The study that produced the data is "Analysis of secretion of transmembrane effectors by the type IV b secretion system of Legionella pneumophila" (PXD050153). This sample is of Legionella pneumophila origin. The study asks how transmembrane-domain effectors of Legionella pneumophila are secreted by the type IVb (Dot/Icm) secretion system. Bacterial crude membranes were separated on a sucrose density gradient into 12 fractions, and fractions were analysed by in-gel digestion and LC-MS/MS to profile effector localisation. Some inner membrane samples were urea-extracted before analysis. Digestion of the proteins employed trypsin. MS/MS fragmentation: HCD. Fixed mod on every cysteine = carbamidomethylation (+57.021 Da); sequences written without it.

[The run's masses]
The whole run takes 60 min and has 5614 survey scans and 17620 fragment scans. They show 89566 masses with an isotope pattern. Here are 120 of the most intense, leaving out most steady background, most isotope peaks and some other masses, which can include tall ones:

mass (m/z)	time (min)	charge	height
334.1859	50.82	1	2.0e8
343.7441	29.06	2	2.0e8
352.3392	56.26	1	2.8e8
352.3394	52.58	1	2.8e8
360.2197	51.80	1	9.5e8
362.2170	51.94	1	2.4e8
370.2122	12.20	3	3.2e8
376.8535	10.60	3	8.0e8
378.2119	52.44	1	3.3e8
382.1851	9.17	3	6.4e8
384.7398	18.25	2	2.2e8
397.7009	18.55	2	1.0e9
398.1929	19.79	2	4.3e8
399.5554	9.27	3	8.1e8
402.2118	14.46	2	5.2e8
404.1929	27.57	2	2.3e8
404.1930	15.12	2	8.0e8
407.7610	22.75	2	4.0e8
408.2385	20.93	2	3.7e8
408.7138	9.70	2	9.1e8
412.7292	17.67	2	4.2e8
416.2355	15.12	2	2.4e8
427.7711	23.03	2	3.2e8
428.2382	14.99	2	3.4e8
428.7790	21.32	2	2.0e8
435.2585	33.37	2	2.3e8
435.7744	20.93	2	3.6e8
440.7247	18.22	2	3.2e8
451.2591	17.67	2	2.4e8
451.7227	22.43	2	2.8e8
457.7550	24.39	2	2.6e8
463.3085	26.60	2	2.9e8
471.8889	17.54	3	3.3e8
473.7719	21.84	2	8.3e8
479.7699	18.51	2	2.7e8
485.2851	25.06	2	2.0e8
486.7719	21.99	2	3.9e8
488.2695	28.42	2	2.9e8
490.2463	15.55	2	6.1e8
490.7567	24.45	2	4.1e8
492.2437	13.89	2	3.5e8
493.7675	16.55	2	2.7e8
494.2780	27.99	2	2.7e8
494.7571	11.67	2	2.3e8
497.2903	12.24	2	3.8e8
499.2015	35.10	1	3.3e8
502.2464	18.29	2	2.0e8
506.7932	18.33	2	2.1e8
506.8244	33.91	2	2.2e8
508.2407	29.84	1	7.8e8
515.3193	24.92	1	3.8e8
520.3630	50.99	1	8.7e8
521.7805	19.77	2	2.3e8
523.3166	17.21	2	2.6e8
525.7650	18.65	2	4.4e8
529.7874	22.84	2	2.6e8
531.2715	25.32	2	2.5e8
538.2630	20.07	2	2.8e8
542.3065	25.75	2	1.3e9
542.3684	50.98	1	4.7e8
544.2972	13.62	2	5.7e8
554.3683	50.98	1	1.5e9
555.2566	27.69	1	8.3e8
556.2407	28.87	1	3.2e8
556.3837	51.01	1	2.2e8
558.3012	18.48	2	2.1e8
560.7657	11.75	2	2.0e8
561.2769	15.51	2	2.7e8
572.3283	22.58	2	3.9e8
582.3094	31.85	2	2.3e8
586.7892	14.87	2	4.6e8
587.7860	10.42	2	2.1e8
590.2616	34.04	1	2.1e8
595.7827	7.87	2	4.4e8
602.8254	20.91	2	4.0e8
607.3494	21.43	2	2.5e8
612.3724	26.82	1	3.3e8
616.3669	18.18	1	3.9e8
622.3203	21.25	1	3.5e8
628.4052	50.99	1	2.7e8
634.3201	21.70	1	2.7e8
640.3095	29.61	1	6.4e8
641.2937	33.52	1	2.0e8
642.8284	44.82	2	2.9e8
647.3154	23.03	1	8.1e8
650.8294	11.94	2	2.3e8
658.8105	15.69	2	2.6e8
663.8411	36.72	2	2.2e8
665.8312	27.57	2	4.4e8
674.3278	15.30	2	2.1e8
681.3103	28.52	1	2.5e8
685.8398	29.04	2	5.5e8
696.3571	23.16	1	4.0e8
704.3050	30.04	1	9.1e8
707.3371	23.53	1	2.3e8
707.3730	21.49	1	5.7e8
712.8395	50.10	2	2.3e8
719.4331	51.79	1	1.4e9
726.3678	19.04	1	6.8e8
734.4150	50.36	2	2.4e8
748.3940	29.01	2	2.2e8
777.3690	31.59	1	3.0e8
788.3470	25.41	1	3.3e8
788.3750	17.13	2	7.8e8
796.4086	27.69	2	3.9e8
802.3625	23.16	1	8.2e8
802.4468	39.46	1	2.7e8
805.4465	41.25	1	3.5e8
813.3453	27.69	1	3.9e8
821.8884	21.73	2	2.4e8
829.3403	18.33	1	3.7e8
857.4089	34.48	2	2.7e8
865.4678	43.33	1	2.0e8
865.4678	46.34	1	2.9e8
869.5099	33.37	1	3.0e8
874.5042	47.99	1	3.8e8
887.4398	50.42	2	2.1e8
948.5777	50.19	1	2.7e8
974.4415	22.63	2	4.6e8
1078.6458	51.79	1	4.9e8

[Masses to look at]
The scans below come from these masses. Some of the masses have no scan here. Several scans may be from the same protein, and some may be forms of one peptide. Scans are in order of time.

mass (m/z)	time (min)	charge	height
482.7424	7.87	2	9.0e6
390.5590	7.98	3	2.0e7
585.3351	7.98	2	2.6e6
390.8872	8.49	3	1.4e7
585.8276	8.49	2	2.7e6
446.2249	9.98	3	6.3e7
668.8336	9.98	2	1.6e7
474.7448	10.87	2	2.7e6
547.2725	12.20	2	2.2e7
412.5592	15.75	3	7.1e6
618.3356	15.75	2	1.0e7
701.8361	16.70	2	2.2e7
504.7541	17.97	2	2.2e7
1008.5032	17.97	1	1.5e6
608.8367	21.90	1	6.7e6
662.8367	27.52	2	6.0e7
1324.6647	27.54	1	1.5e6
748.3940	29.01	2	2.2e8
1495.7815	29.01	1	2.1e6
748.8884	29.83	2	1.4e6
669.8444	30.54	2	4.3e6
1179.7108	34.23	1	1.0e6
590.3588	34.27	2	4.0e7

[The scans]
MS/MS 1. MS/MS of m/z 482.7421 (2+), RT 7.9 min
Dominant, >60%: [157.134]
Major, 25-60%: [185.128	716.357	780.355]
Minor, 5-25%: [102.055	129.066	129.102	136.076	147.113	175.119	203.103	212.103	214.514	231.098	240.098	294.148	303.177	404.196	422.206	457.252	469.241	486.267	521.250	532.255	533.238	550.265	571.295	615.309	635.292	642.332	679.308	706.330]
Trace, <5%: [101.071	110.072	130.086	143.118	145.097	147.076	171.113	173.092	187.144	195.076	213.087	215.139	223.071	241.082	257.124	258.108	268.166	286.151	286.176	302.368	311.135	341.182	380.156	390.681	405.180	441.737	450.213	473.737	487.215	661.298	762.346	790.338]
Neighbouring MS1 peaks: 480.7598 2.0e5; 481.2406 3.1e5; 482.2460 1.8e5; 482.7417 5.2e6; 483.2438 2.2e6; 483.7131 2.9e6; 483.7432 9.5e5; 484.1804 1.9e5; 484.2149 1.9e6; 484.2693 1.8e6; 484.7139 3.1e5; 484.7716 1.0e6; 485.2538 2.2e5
Candidate peptides:
1. ALTEQQM(ox)K	confident
Marked peaks:
imm Q	101.071
imm E	102.055
y(1)-H2O	129.102
y(1)-NH3	130.086
y(1)	147.113
a(2)	157.134
b(2)	185.128
internal LT-CO	187.144
internal TE-CO	203.103
internal TE-H2O	213.087
internal LT	215.139
internal TE	231.098
internal EQ-H2O	240.098
internal QQ	257.124
internal EQ	258.108
b(3)-H2O	268.166
b(3)	286.176
y(2)	294.148
y(6)^2	390.681
y(3)-H2O	404.196
y(3)-NH3	405.180
y(3)	422.206
prec-H2O^2	473.737
y(4)-CH4SO	486.267
internal TEQQ	487.215
y(4)-H2O	532.255
y(4)-NH3	533.238
y(4)	550.265
y(5)-CH4SO	615.309
y(5)-H2O	661.298
y(5)	679.308
y(6)-CH4SO	716.357
y(6)-H2O	762.346
y(6)	780.355

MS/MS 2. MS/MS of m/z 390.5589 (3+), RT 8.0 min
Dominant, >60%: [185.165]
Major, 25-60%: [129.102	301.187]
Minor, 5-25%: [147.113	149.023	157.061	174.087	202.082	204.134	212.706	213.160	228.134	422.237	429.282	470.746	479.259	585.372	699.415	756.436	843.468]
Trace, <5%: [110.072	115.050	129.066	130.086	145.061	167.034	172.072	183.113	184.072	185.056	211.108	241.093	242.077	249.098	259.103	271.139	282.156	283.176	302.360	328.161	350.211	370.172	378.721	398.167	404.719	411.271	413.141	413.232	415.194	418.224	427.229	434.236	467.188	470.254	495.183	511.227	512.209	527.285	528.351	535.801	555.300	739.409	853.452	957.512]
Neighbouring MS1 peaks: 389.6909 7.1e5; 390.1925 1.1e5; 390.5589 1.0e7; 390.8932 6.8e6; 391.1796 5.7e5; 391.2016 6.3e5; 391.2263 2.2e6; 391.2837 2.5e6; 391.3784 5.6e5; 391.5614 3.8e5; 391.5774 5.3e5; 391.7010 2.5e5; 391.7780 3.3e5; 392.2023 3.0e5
Candidate peptides:
1. VINSGNGVKPGK	confident
Marked peaks:
y(1)-H2O	129.102
y(1)-NH3	130.086
internal SG	145.061
y(1)	147.113
internal GN	172.072
internal NS-CO	174.087
internal NS-H2O	184.072
a(2)	185.165
internal NS	202.082
y(2)	204.134
b(2)	213.160
internal IN	228.134
internal NSG-H2O	241.093
internal NSG	259.103
internal NGV	271.139
y(3)-H2O	283.176
y(3)	301.187
internal GNGV	328.161
y(7)^2	350.211
y(8)^2	378.721
y(4)-H2O	411.271
y(9)-H2O^2	413.232
y(9)^2	422.237
y(4)	429.282
y(10)-H2O^2	470.254
y(10)-NH3^2	470.746
y(10)^2	479.259
y(11)-NH3^2	527.285
y(5)	528.351
y(11)^2	535.801
y(6)	585.372
y(7)	699.415
y(8)-NH3	739.409
y(8)	756.436
y(9)	843.468
y(10)	957.512

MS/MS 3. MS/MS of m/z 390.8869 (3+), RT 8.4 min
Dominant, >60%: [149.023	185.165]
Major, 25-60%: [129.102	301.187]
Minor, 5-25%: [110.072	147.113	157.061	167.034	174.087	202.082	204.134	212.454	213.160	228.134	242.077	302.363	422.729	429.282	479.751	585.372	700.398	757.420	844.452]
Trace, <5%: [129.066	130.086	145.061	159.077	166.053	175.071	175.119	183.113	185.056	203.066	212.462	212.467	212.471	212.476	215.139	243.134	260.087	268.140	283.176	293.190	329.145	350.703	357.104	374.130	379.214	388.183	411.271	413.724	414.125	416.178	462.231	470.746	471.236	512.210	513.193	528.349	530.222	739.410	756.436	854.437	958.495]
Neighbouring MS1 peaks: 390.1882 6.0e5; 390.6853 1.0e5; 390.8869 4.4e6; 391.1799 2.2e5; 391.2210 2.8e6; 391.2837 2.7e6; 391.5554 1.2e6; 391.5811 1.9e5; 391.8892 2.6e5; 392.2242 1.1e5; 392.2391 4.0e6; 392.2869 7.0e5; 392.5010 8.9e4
Compared with scan 2, the neutral mass is about 0.98 Da heavier. Shared peaks include that scan's b(2), y(1), y(2), y(3), y(4), y(5) and y(6). Shifted by that mass, divided by the ion's charge: that scan's y(7) to 700.398, y(7)^2 to 350.703, y(8) to 757.420, y(8)^2 to 379.214, y(9) to 844.452.
Candidate peptides:
1. VINSGN(deam)GVKPGK	confident
Marked peaks:
y(1)-H2O	129.102
y(1)-NH3	130.086
internal SG	145.061
y(1)	147.113
internal NS-CO	174.087
a(2)	185.165
internal NS	202.082
y(2)	204.134
b(2)	213.160
internal IN	228.134
internal SGN(deam)-H2O	242.077
internal SGN(deam)	260.087
y(3)-H2O	283.176
y(6)^2	293.190
y(3)	301.187
internal GN(deam)GV	329.145
y(7)^2	350.703
internal NSGN(deam)	374.130
y(8)^2	379.214
y(4)-H2O	411.271
y(9)-H2O^2	413.724
y(9)^2	422.729
y(4)	429.282
y(10)-H2O^2	470.746
y(10)-NH3^2	471.236
y(10)^2	479.751
y(5)	528.349
y(6)	585.372
y(7)	700.398
y(8)	757.420
y(9)	844.452
y(10)	958.495

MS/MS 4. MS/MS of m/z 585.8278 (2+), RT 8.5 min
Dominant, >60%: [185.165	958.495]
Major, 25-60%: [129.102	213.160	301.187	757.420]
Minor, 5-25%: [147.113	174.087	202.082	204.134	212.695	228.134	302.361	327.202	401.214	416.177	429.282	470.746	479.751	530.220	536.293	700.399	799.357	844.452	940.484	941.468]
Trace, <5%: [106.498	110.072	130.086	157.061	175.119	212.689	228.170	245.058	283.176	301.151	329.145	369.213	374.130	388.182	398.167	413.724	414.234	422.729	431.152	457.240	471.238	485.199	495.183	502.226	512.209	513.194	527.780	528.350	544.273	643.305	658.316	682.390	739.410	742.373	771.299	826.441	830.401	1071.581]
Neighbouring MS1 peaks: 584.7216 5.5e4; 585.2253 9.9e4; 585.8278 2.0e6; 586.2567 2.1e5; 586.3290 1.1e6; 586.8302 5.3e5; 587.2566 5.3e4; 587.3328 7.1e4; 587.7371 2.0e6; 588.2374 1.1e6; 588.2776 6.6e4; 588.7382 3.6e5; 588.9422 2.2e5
Same neutral mass as scan 3, in a different charge state and at about the same time. Shared peaks include that scan's y(4), y(5), y(7), y(8), y(9), y(9)^2, y(10) and y(10)^2.
Candidate peptides:
1. VINSGN(deam)GVKPGK	probable
Marked peaks:
y(1)-H2O	129.102
y(1)-NH3	130.086
y(1)	147.113
internal NS-CO	174.087
a(2)	185.165
internal NS	202.082
y(2)	204.134
b(2)	213.160
internal IN	228.134
internal VK	228.170
y(3)-H2O	283.176
y(3)	301.187
b(3)	327.202
internal GN(deam)GV	329.145
internal NSGN(deam)	374.130
y(9)-H2O^2	413.724
b(4)	414.234
y(9)^2	422.729
y(4)	429.282
y(10)-H2O^2	470.746
y(10)-NH3^2	471.238
y(10)^2	479.751
y(11)-NH3^2	527.780
y(5)	528.350
y(11)^2	536.293
b(7)	643.305
y(7)	700.399
b(8)	742.373
y(8)	757.420
y(9)-H2O	826.441
y(9)	844.452
y(10)-H2O	940.484
y(10)-NH3	941.468
y(10)	958.495
y(11)	1071.581

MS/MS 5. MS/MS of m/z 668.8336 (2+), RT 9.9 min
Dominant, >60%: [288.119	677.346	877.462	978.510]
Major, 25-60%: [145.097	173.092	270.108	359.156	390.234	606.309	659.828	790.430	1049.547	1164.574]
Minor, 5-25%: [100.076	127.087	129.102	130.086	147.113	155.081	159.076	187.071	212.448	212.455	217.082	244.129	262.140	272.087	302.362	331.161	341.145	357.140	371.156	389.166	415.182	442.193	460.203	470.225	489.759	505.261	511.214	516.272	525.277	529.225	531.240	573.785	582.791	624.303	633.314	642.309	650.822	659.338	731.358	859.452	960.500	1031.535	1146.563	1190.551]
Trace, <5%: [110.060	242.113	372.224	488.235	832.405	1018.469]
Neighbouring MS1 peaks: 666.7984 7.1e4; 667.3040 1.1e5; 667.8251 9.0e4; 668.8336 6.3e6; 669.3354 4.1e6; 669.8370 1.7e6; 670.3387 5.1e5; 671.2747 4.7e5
Candidate peptides:
1. ATDATSLATDKDK	confident
Marked peaks:
y(1)-H2O	129.102
y(1)-NH3	130.086
a(2)	145.097
y(1)	147.113
b(2)-H2O	155.081
internal DA-CO	159.076
b(2)	173.092
internal DA	187.071
internal TD	217.082
y(2)-H2O	244.129
y(2)	262.140
b(3)-H2O	270.108
b(3)	288.119
a(4)	331.161
b(4)-H2O	341.145
b(4)	359.156
y(3)-H2O	372.224
internal TDAT	389.166
y(3)	390.234
b(5)-H2O	442.193
b(5)	460.203
y(4)-NH3	488.235
y(9)^2	489.759
y(4)	505.261
y(10)-H2O^2	516.272
y(10)^2	525.277
b(6)-H2O	529.225
y(11)-H2O^2	573.785
y(11)^2	582.791
y(5)	606.309
y(12)-H2O^2	624.303
y(12)^2	633.314
b(7)-H2O	642.309
y(6)-H2O	659.338
prec-H2O^2	659.828
y(6)	677.346
b(8)	731.358
y(7)	790.430
b(9)	832.405
y(8)-H2O	859.452
y(8)	877.462
y(9)-H2O	960.500
y(9)	978.510
y(10)-H2O	1031.535
y(10)	1049.547
y(11)-H2O	1146.563
y(11)	1164.574
b(12)	1190.551

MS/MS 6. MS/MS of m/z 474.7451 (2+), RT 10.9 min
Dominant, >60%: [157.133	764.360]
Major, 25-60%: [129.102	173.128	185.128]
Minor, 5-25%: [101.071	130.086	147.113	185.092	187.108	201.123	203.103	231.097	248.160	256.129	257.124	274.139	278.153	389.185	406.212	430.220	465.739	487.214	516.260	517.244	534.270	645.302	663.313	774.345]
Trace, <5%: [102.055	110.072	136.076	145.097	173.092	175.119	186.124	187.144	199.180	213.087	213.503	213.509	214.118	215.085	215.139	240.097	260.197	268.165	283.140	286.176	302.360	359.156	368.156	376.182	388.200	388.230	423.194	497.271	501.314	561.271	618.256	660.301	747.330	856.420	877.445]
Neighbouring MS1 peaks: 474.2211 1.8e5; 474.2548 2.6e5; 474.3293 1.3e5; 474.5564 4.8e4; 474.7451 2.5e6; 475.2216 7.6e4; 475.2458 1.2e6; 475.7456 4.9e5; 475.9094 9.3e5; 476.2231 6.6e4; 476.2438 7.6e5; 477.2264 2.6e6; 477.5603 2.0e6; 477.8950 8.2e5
Against scan 1, this peptide measures about 15.99 Da lighter. Shared peaks include scan 1's b(2), b(3) and y(1). Moved by the same mass: scan 1's y(2) to 278.153, y(3) to 406.212, y(4) to 534.270, y(5) to 663.313, y(6) to 764.360.
Candidate peptides:
1. ALTEQQMK	confident
Marked peaks:
imm Q	101.071
imm E	102.055
y(1)-H2O	129.102
y(1)-NH3	130.086
y(1)	147.113
a(2)	157.133
b(2)	185.128
internal LT-CO	187.144
internal TE-CO	203.103
internal TE-H2O	213.087
internal LT	215.139
internal TE	231.097
internal QQ	257.124
b(3)-H2O	268.165
y(2)	278.153
b(3)	286.176
internal TEQ	359.156
y(3)-H2O	388.200
y(3)-NH3	389.185
y(3)	406.212
y(7)-H2O^2	430.220
prec-H2O^2	465.739
internal TEQQ	487.214
y(4)-H2O	516.260
y(4)-NH3	517.244
y(4)	534.270
y(5)-H2O	645.302
y(5)	663.313
y(6)-NH3	747.330
y(6)	764.360
y(7)	877.445

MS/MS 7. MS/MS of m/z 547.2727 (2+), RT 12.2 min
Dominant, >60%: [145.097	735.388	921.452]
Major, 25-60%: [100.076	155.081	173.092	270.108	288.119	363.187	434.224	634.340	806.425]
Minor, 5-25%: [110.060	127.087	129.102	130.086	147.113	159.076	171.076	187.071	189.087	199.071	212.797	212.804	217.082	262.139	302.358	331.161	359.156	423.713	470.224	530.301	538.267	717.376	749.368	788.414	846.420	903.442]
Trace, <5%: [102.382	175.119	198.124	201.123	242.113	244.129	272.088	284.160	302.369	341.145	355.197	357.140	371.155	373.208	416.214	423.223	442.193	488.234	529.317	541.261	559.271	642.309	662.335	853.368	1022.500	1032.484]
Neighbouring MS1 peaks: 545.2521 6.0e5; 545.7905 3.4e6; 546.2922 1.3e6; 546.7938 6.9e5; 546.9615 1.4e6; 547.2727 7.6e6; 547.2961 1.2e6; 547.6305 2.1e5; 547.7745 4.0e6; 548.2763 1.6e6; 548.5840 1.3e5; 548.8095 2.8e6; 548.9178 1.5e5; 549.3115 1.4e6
Compared with scan 5, this peptide measures about 243.12 Da lighter. Shared peaks include that scan's b(2), b(3), b(4), y(1) and y(2). Moved by the same mass: that scan's y(5) to 363.187 (y(3) here), y(6) to 434.224 (y(4) here), y(8) to 634.340 (y(6) here), y(9) to 735.388 (y(7) here), y(10) to 806.425 (y(8) here).
Candidate peptides:
1. ATDATSLATDK	confident
Marked peaks:
y(1)-H2O	129.102
y(1)-NH3	130.086
a(2)	145.097
y(1)	147.113
b(2)-H2O	155.081
internal DA-CO	159.076
internal TS-H2O	171.076
b(2)	173.092
internal DA	187.071
internal TS	189.087
internal TD-H2O	199.071
internal SL	201.123
internal TD	217.082
y(2)-H2O	244.129
y(2)	262.139
b(3)-H2O	270.108
b(3)	288.119
a(4)	331.161
b(4)-H2O	341.145
b(4)	359.156
y(3)	363.187
internal ATSL	373.208
y(4)-H2O	416.214
y(4)	434.224
b(5)-H2O	442.193
prec-H2O^2	538.267
y(6)	634.340
b(7)-H2O	642.309
y(7)-H2O	717.376
y(7)	735.388
y(8)-H2O	788.414
y(8)	806.425
y(9)-H2O	903.442
y(9)	921.452
y(10)	1022.500

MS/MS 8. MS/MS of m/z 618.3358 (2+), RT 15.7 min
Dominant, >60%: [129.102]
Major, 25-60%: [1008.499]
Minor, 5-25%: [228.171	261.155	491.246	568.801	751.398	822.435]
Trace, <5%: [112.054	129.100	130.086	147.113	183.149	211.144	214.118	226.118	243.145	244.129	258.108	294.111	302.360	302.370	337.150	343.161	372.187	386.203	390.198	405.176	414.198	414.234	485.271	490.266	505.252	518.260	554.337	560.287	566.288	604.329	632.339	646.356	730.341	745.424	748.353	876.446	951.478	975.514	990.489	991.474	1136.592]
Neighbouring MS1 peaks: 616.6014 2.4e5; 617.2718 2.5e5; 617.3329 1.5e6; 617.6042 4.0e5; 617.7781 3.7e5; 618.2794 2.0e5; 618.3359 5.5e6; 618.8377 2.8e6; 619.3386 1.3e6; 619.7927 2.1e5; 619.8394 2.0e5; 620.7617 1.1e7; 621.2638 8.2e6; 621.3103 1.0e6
Candidate peptides:
1. VKGEAFLTENK	confident
Marked peaks:
y(1)-H2O	129.102
y(1)-NH3	130.086
y(1)	147.113
b(2)-NH3	211.144
b(2)	228.171
y(2)-H2O	243.145
y(2)-NH3	244.129
internal GEA	258.108
y(2)	261.155
y(3)-H2O	372.187
internal KGEA	386.203
y(3)	390.198
internal GEAF	405.176
b(4)	414.234
b(5)	485.271
y(4)	491.246
y(10)-NH3^2	560.287
y(10)^2	568.801
y(5)	604.329
b(6)	632.339
b(7)	745.424
y(6)	751.398
y(7)	822.435
y(8)	951.478
b(9)	975.514
y(9)-H2O	990.489
y(9)-NH3	991.474
y(9)	1008.499
y(10)	1136.592

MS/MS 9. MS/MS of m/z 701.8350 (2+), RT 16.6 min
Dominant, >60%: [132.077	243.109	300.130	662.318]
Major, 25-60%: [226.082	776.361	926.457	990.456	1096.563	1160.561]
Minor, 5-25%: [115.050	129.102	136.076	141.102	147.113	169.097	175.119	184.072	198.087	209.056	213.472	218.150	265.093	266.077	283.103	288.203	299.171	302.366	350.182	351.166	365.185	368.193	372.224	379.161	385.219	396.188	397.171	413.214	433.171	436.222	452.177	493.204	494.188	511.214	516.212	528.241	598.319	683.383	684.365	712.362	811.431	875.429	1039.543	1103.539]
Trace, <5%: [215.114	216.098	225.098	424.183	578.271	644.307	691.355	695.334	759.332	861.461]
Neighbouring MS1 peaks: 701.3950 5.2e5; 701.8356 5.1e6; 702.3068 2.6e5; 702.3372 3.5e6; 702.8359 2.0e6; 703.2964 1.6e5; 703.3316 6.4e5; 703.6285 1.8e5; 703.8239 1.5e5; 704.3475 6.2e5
Candidate peptides:
1. NQGIDVNPEAM(ox)AK	confident
Marked peaks:
y(1)-H2O	129.102
y(1)	147.113
a(2)	215.114
y(2)	218.150
b(2)-H2O	225.098
b(2)-NH3	226.082
b(2)	243.109
b(3)-NH3	283.103
internal QGI	299.171
b(3)	300.130
y(3)	365.185
y(4)-CH4SO	372.224
a(4)	385.219
b(4)-NH3	396.188
b(4)	413.214
y(4)	436.222
b(5)-NH3	511.214
internal PEAM(ox)A	516.212
b(5)	528.241
y(6)-CH4SO	598.319
y(6)-H2O	644.307
y(6)	662.318
y(7)-CH4SO	712.362
y(7)-NH3	759.332
y(7)	776.361
y(8)-CH4SO	811.431
y(8)	875.429
y(9)-CH4SO	926.457
y(9)	990.456
y(10)-CH4SO	1039.543
y(11)-CH4SO	1096.563
y(10)	1103.539
y(11)	1160.561

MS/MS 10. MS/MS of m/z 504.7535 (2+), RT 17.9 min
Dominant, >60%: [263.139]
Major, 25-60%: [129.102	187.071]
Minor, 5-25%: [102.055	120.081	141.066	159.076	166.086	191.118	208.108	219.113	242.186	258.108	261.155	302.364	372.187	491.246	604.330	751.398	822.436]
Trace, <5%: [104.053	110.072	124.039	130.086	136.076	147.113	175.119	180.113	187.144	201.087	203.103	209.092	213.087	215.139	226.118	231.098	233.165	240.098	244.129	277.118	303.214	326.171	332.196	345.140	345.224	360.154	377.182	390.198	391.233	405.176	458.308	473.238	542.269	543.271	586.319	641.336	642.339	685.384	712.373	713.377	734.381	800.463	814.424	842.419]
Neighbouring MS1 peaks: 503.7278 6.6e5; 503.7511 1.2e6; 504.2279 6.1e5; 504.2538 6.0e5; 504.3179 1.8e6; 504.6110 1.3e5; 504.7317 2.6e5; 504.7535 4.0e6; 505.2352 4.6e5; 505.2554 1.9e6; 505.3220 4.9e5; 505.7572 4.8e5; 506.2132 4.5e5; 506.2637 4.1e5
Relative to scan 8, the neutral mass is about 227.16 Da lighter. Shared peaks include scan 8's y(1), y(2), y(3), y(4), y(5), y(6) and y(7). Moved by the same mass: scan 8's b(4) to 187.071 (b(2) here), b(5) to 258.108 (b(3) here), b(6) to 405.176 (b(4) here).
Candidate peptides:
1. GEAFLTENK	confident
Marked peaks:
imm E	102.055
imm F	120.081
y(1)-H2O	129.102
y(1)-NH3	130.086
y(1)	147.113
a(2)	159.076
b(2)	187.071
internal LT-CO	187.144
internal AF-CO	191.118
internal EA	201.087
internal TE-CO	203.103
internal TE-H2O	213.087
internal LT	215.139
internal AF	219.113
internal TE	231.098
b(3)-H2O	240.098
y(2)-NH3	244.129
b(3)	258.108
y(2)	261.155
internal AFL	332.196
internal TEN	345.140
y(3)-H2O	372.187
a(4)	377.182
y(3)	390.198
b(4)	405.176
y(4)-H2O	473.238
y(4)	491.246
y(5)-H2O	586.319
y(5)	604.330
y(6)	751.398
y(7)	822.436

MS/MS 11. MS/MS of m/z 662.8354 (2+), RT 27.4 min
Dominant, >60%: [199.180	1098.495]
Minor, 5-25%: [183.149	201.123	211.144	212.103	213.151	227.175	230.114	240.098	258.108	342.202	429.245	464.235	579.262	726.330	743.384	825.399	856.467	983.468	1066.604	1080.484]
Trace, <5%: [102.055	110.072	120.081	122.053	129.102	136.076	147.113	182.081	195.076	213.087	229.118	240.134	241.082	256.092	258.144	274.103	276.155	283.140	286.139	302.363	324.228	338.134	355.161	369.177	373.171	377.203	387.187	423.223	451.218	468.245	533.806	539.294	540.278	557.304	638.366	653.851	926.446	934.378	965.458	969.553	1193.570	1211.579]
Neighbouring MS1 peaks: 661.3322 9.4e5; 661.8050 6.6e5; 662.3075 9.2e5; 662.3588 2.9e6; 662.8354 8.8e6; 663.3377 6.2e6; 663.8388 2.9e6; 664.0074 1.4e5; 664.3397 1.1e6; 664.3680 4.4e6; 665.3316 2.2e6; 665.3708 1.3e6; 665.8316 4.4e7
Candidate peptides:
1. LIDGTVFDSTEK	confident
Marked peaks:
imm E	102.055
imm F	120.081
y(1)-H2O	129.102
y(1)	147.113
a(2)	199.180
internal TV	201.123
b(2)	227.175
internal ID	229.118
internal DGT-H2O	256.092
y(2)-H2O	258.144
internal DGT	274.103
y(2)	276.155
internal IDG	286.139
b(3)	342.202
internal DGTV	373.171
y(3)	377.203
internal IDGT	387.187
y(4)	464.235
y(5)	579.262
y(6)	726.330
y(7)	825.399
y(8)	926.446
y(9)-H2O	965.458
y(9)	983.468
y(10)-H2O	1080.484
y(10)	1098.495
y(11)-H2O	1193.570
y(11)	1211.579

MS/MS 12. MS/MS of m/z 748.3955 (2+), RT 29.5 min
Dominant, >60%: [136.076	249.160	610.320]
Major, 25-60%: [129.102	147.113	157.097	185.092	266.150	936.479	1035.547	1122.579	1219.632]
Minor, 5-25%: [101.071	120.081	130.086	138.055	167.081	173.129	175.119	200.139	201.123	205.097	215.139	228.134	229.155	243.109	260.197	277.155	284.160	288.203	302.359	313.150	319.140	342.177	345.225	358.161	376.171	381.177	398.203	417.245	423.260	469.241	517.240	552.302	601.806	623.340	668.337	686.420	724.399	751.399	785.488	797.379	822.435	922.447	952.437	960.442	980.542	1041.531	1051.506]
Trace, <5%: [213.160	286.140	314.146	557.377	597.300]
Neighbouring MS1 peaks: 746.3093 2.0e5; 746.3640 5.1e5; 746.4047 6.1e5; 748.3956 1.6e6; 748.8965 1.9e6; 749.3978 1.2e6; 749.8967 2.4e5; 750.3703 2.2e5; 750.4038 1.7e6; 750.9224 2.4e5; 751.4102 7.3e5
Candidate peptides:
1. YLPSVNAQAEYLK	confident
Marked peaks:
imm Q	101.071
y(1)-H2O	129.102
y(1)-NH3	130.086
imm Y	136.076
y(1)	147.113
internal PS-CO	157.097
internal PS-H2O	167.081
internal PS	185.092
a(2)	249.160
y(2)	260.197
internal PSV-H2O	266.150
b(2)	277.155
internal PSV	284.160
internal NAQ	314.146
internal PSVN	398.203
y(3)	423.260
internal PSVNA	469.241
y(4)	552.302
internal PSVNAQ	597.300
y(11)-NH3^2	601.806
y(11)^2	610.320
y(5)	623.340
y(6)	751.399
y(7)	822.435
y(8)	936.479
y(9)	1035.547
y(10)	1122.579
y(11)	1219.632

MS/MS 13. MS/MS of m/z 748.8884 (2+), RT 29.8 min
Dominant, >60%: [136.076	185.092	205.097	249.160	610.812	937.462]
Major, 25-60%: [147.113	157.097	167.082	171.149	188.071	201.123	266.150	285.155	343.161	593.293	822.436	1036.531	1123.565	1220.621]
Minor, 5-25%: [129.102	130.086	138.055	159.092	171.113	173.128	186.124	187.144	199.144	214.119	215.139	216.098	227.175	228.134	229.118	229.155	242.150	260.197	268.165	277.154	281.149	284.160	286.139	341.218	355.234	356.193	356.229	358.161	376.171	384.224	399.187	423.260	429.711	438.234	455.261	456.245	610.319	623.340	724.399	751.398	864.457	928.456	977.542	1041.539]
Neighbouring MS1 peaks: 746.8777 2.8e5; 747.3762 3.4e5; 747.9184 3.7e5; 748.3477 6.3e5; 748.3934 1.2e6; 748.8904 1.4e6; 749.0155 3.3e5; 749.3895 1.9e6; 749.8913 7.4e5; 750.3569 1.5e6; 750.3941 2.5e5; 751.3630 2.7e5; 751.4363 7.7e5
Against scan 12, the neutral mass is about 0.99 Da heavier. Recurring here: that scan's b(2), y(1), y(2), y(3), y(5), y(6) and y(7). Shifted by that mass, divided by the ion's charge: that scan's y(8) to 937.462, y(9) to 1036.531, y(10) to 1123.565, y(11) to 1220.621, y(11)^2 to 610.812.
Candidate peptides:
1. YLPSVN(deam)AQAEYLK	confident
Marked peaks:
y(1)-H2O	129.102
y(1)-NH3	130.086
imm Y	136.076
y(1)	147.113
a(2)	249.160
y(2)	260.197
internal PSV-H2O	266.150
b(2)	277.154
internal PSV	284.160
internal VN(deam)A	286.139
b(3)-H2O	356.193
internal PSVN(deam)	399.187
y(3)	423.260
y(11)^2	610.812
y(5)	623.340
y(6)	751.398
y(7)	822.436
y(8)	937.462
y(9)	1036.531
y(10)	1123.565
y(11)	1220.621

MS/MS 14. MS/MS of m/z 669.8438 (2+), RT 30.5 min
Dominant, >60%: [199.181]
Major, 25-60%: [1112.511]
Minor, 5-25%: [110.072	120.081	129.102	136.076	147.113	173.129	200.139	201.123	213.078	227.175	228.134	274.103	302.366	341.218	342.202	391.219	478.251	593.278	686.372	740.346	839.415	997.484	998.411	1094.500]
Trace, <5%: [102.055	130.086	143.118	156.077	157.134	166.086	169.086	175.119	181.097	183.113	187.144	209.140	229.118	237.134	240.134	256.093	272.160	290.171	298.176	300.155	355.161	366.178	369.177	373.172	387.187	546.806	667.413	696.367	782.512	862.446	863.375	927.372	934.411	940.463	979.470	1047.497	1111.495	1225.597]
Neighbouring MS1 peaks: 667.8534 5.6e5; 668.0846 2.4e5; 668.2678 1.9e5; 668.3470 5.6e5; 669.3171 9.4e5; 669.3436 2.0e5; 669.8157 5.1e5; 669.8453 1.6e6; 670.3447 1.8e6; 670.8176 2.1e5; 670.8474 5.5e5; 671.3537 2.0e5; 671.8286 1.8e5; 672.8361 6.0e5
Against scan 11, this peptide measures about 14.02 Da heavier. Shared peaks include scan 11's b(2), b(3) and y(1). Moved by the same mass: that scan's y(2) to 290.171, y(3) to 391.219, y(4) to 478.251, y(5) to 593.278, y(6) to 740.346.
Candidate peptides:
1. LIDGTVFDSTE(me)K	probable
Marked peaks:
imm F	120.081
y(1)-H2O	129.102
y(1)-NH3	130.086
y(1)	147.113
internal TV-CO	173.129
internal TV-H2O	183.113
a(2)	199.181
internal TV	201.123
b(2)	227.175
internal ID	229.118
internal DGT-H2O	256.093
y(2)-H2O	272.160
internal DGT	274.103
y(2)	290.171
b(3)	342.202
internal DGTV	373.172
internal IDGT	387.187
y(3)	391.219
y(4)	478.251
y(5)	593.278
y(6)	740.346
y(7)	839.415
y(8)	940.463
y(9)-H2O	979.470
y(9)	997.484
y(10)-H2O	1094.500
y(10)	1112.511
y(11)	1225.597

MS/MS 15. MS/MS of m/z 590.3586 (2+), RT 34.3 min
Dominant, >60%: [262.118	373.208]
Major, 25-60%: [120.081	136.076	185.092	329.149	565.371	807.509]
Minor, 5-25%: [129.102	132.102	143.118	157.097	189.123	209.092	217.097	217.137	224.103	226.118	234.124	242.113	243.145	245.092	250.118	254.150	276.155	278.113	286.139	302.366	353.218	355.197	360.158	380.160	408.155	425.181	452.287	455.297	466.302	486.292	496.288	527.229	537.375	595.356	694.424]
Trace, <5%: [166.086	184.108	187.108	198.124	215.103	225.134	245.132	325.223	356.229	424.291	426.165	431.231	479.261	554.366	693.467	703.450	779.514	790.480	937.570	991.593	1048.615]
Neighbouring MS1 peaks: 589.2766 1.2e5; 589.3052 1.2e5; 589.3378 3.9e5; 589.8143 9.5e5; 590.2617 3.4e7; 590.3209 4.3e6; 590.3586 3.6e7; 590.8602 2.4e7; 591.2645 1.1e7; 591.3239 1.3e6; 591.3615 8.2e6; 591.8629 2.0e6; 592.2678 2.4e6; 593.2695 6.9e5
Candidate peptides:
1. NKPGVVVLPSGL	confident
Marked peaks:
y(1)	132.102
y(2)	189.123
internal PSG-H2O	224.103
b(2)-H2O	225.134
b(2)-NH3	226.118
internal PSG	242.113
b(2)	243.145
internal PGV	254.150
y(3)	276.155
internal PGVV	353.218
y(4)-H2O	355.197
y(4)	373.208
internal PGVVV	452.287
b(5)-NH3	479.261
y(5)	486.292
b(5)	496.288
internal PGVVVL	565.371
b(6)	595.356
b(7)	694.424
a(8)	779.514
b(8)-NH3	790.480
b(8)	807.509
y(10)	937.570
b(10)	991.593
b(11)	1048.615

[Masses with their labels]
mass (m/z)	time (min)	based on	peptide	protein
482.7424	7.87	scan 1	ALTEQQM(ox)K	mip
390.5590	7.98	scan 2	VINSGNGVKPGK	mip
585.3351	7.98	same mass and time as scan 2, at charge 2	VINSGNGVKPGK	mip
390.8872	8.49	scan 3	VINSGN(deam)GVKPGK	mip
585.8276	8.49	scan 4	VINSGN(deam)GVKPGK	mip
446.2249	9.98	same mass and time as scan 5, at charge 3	ATDATSLATDKDK	mip
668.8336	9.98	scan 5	ATDATSLATDKDK	mip
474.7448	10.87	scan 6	ALTEQQMK	mip
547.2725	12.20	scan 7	ATDATSLATDK	mip
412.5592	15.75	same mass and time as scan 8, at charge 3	VKGEAFLTENK	mip
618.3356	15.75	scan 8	VKGEAFLTENK	mip
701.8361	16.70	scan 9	NQGIDVNPEAM(ox)AK	mip
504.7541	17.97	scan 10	GEAFLTENK	mip
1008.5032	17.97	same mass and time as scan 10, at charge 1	GEAFLTENK	mip
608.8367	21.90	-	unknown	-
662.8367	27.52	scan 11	LIDGTVFDSTEK	mip
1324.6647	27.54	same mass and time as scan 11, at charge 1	LIDGTVFDSTEK	mip
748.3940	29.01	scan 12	YLPSVNAQAEYLK	pal
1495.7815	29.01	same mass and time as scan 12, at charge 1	YLPSVNAQAEYLK	pal
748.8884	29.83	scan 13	YLPSVN(deam)AQAEYLK	pal
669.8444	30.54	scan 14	LIDGTVFDSTE(me)K	mip
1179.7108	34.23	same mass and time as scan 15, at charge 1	NKPGVVVLPSGL	mip
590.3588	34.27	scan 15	NKPGVVVLPSGL	mip

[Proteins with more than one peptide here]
- Scans 1, 2, 3, 4, 5, 6, 7, 8, 9, 10, 11, 14 and 15: 9 peptides of Outer membrane protein MIP (mip, Q5ZXE0). These scans cover residues 21-33, 48-60, 72-79, 106-128, 132-143 and 155-166 of its 233 residues.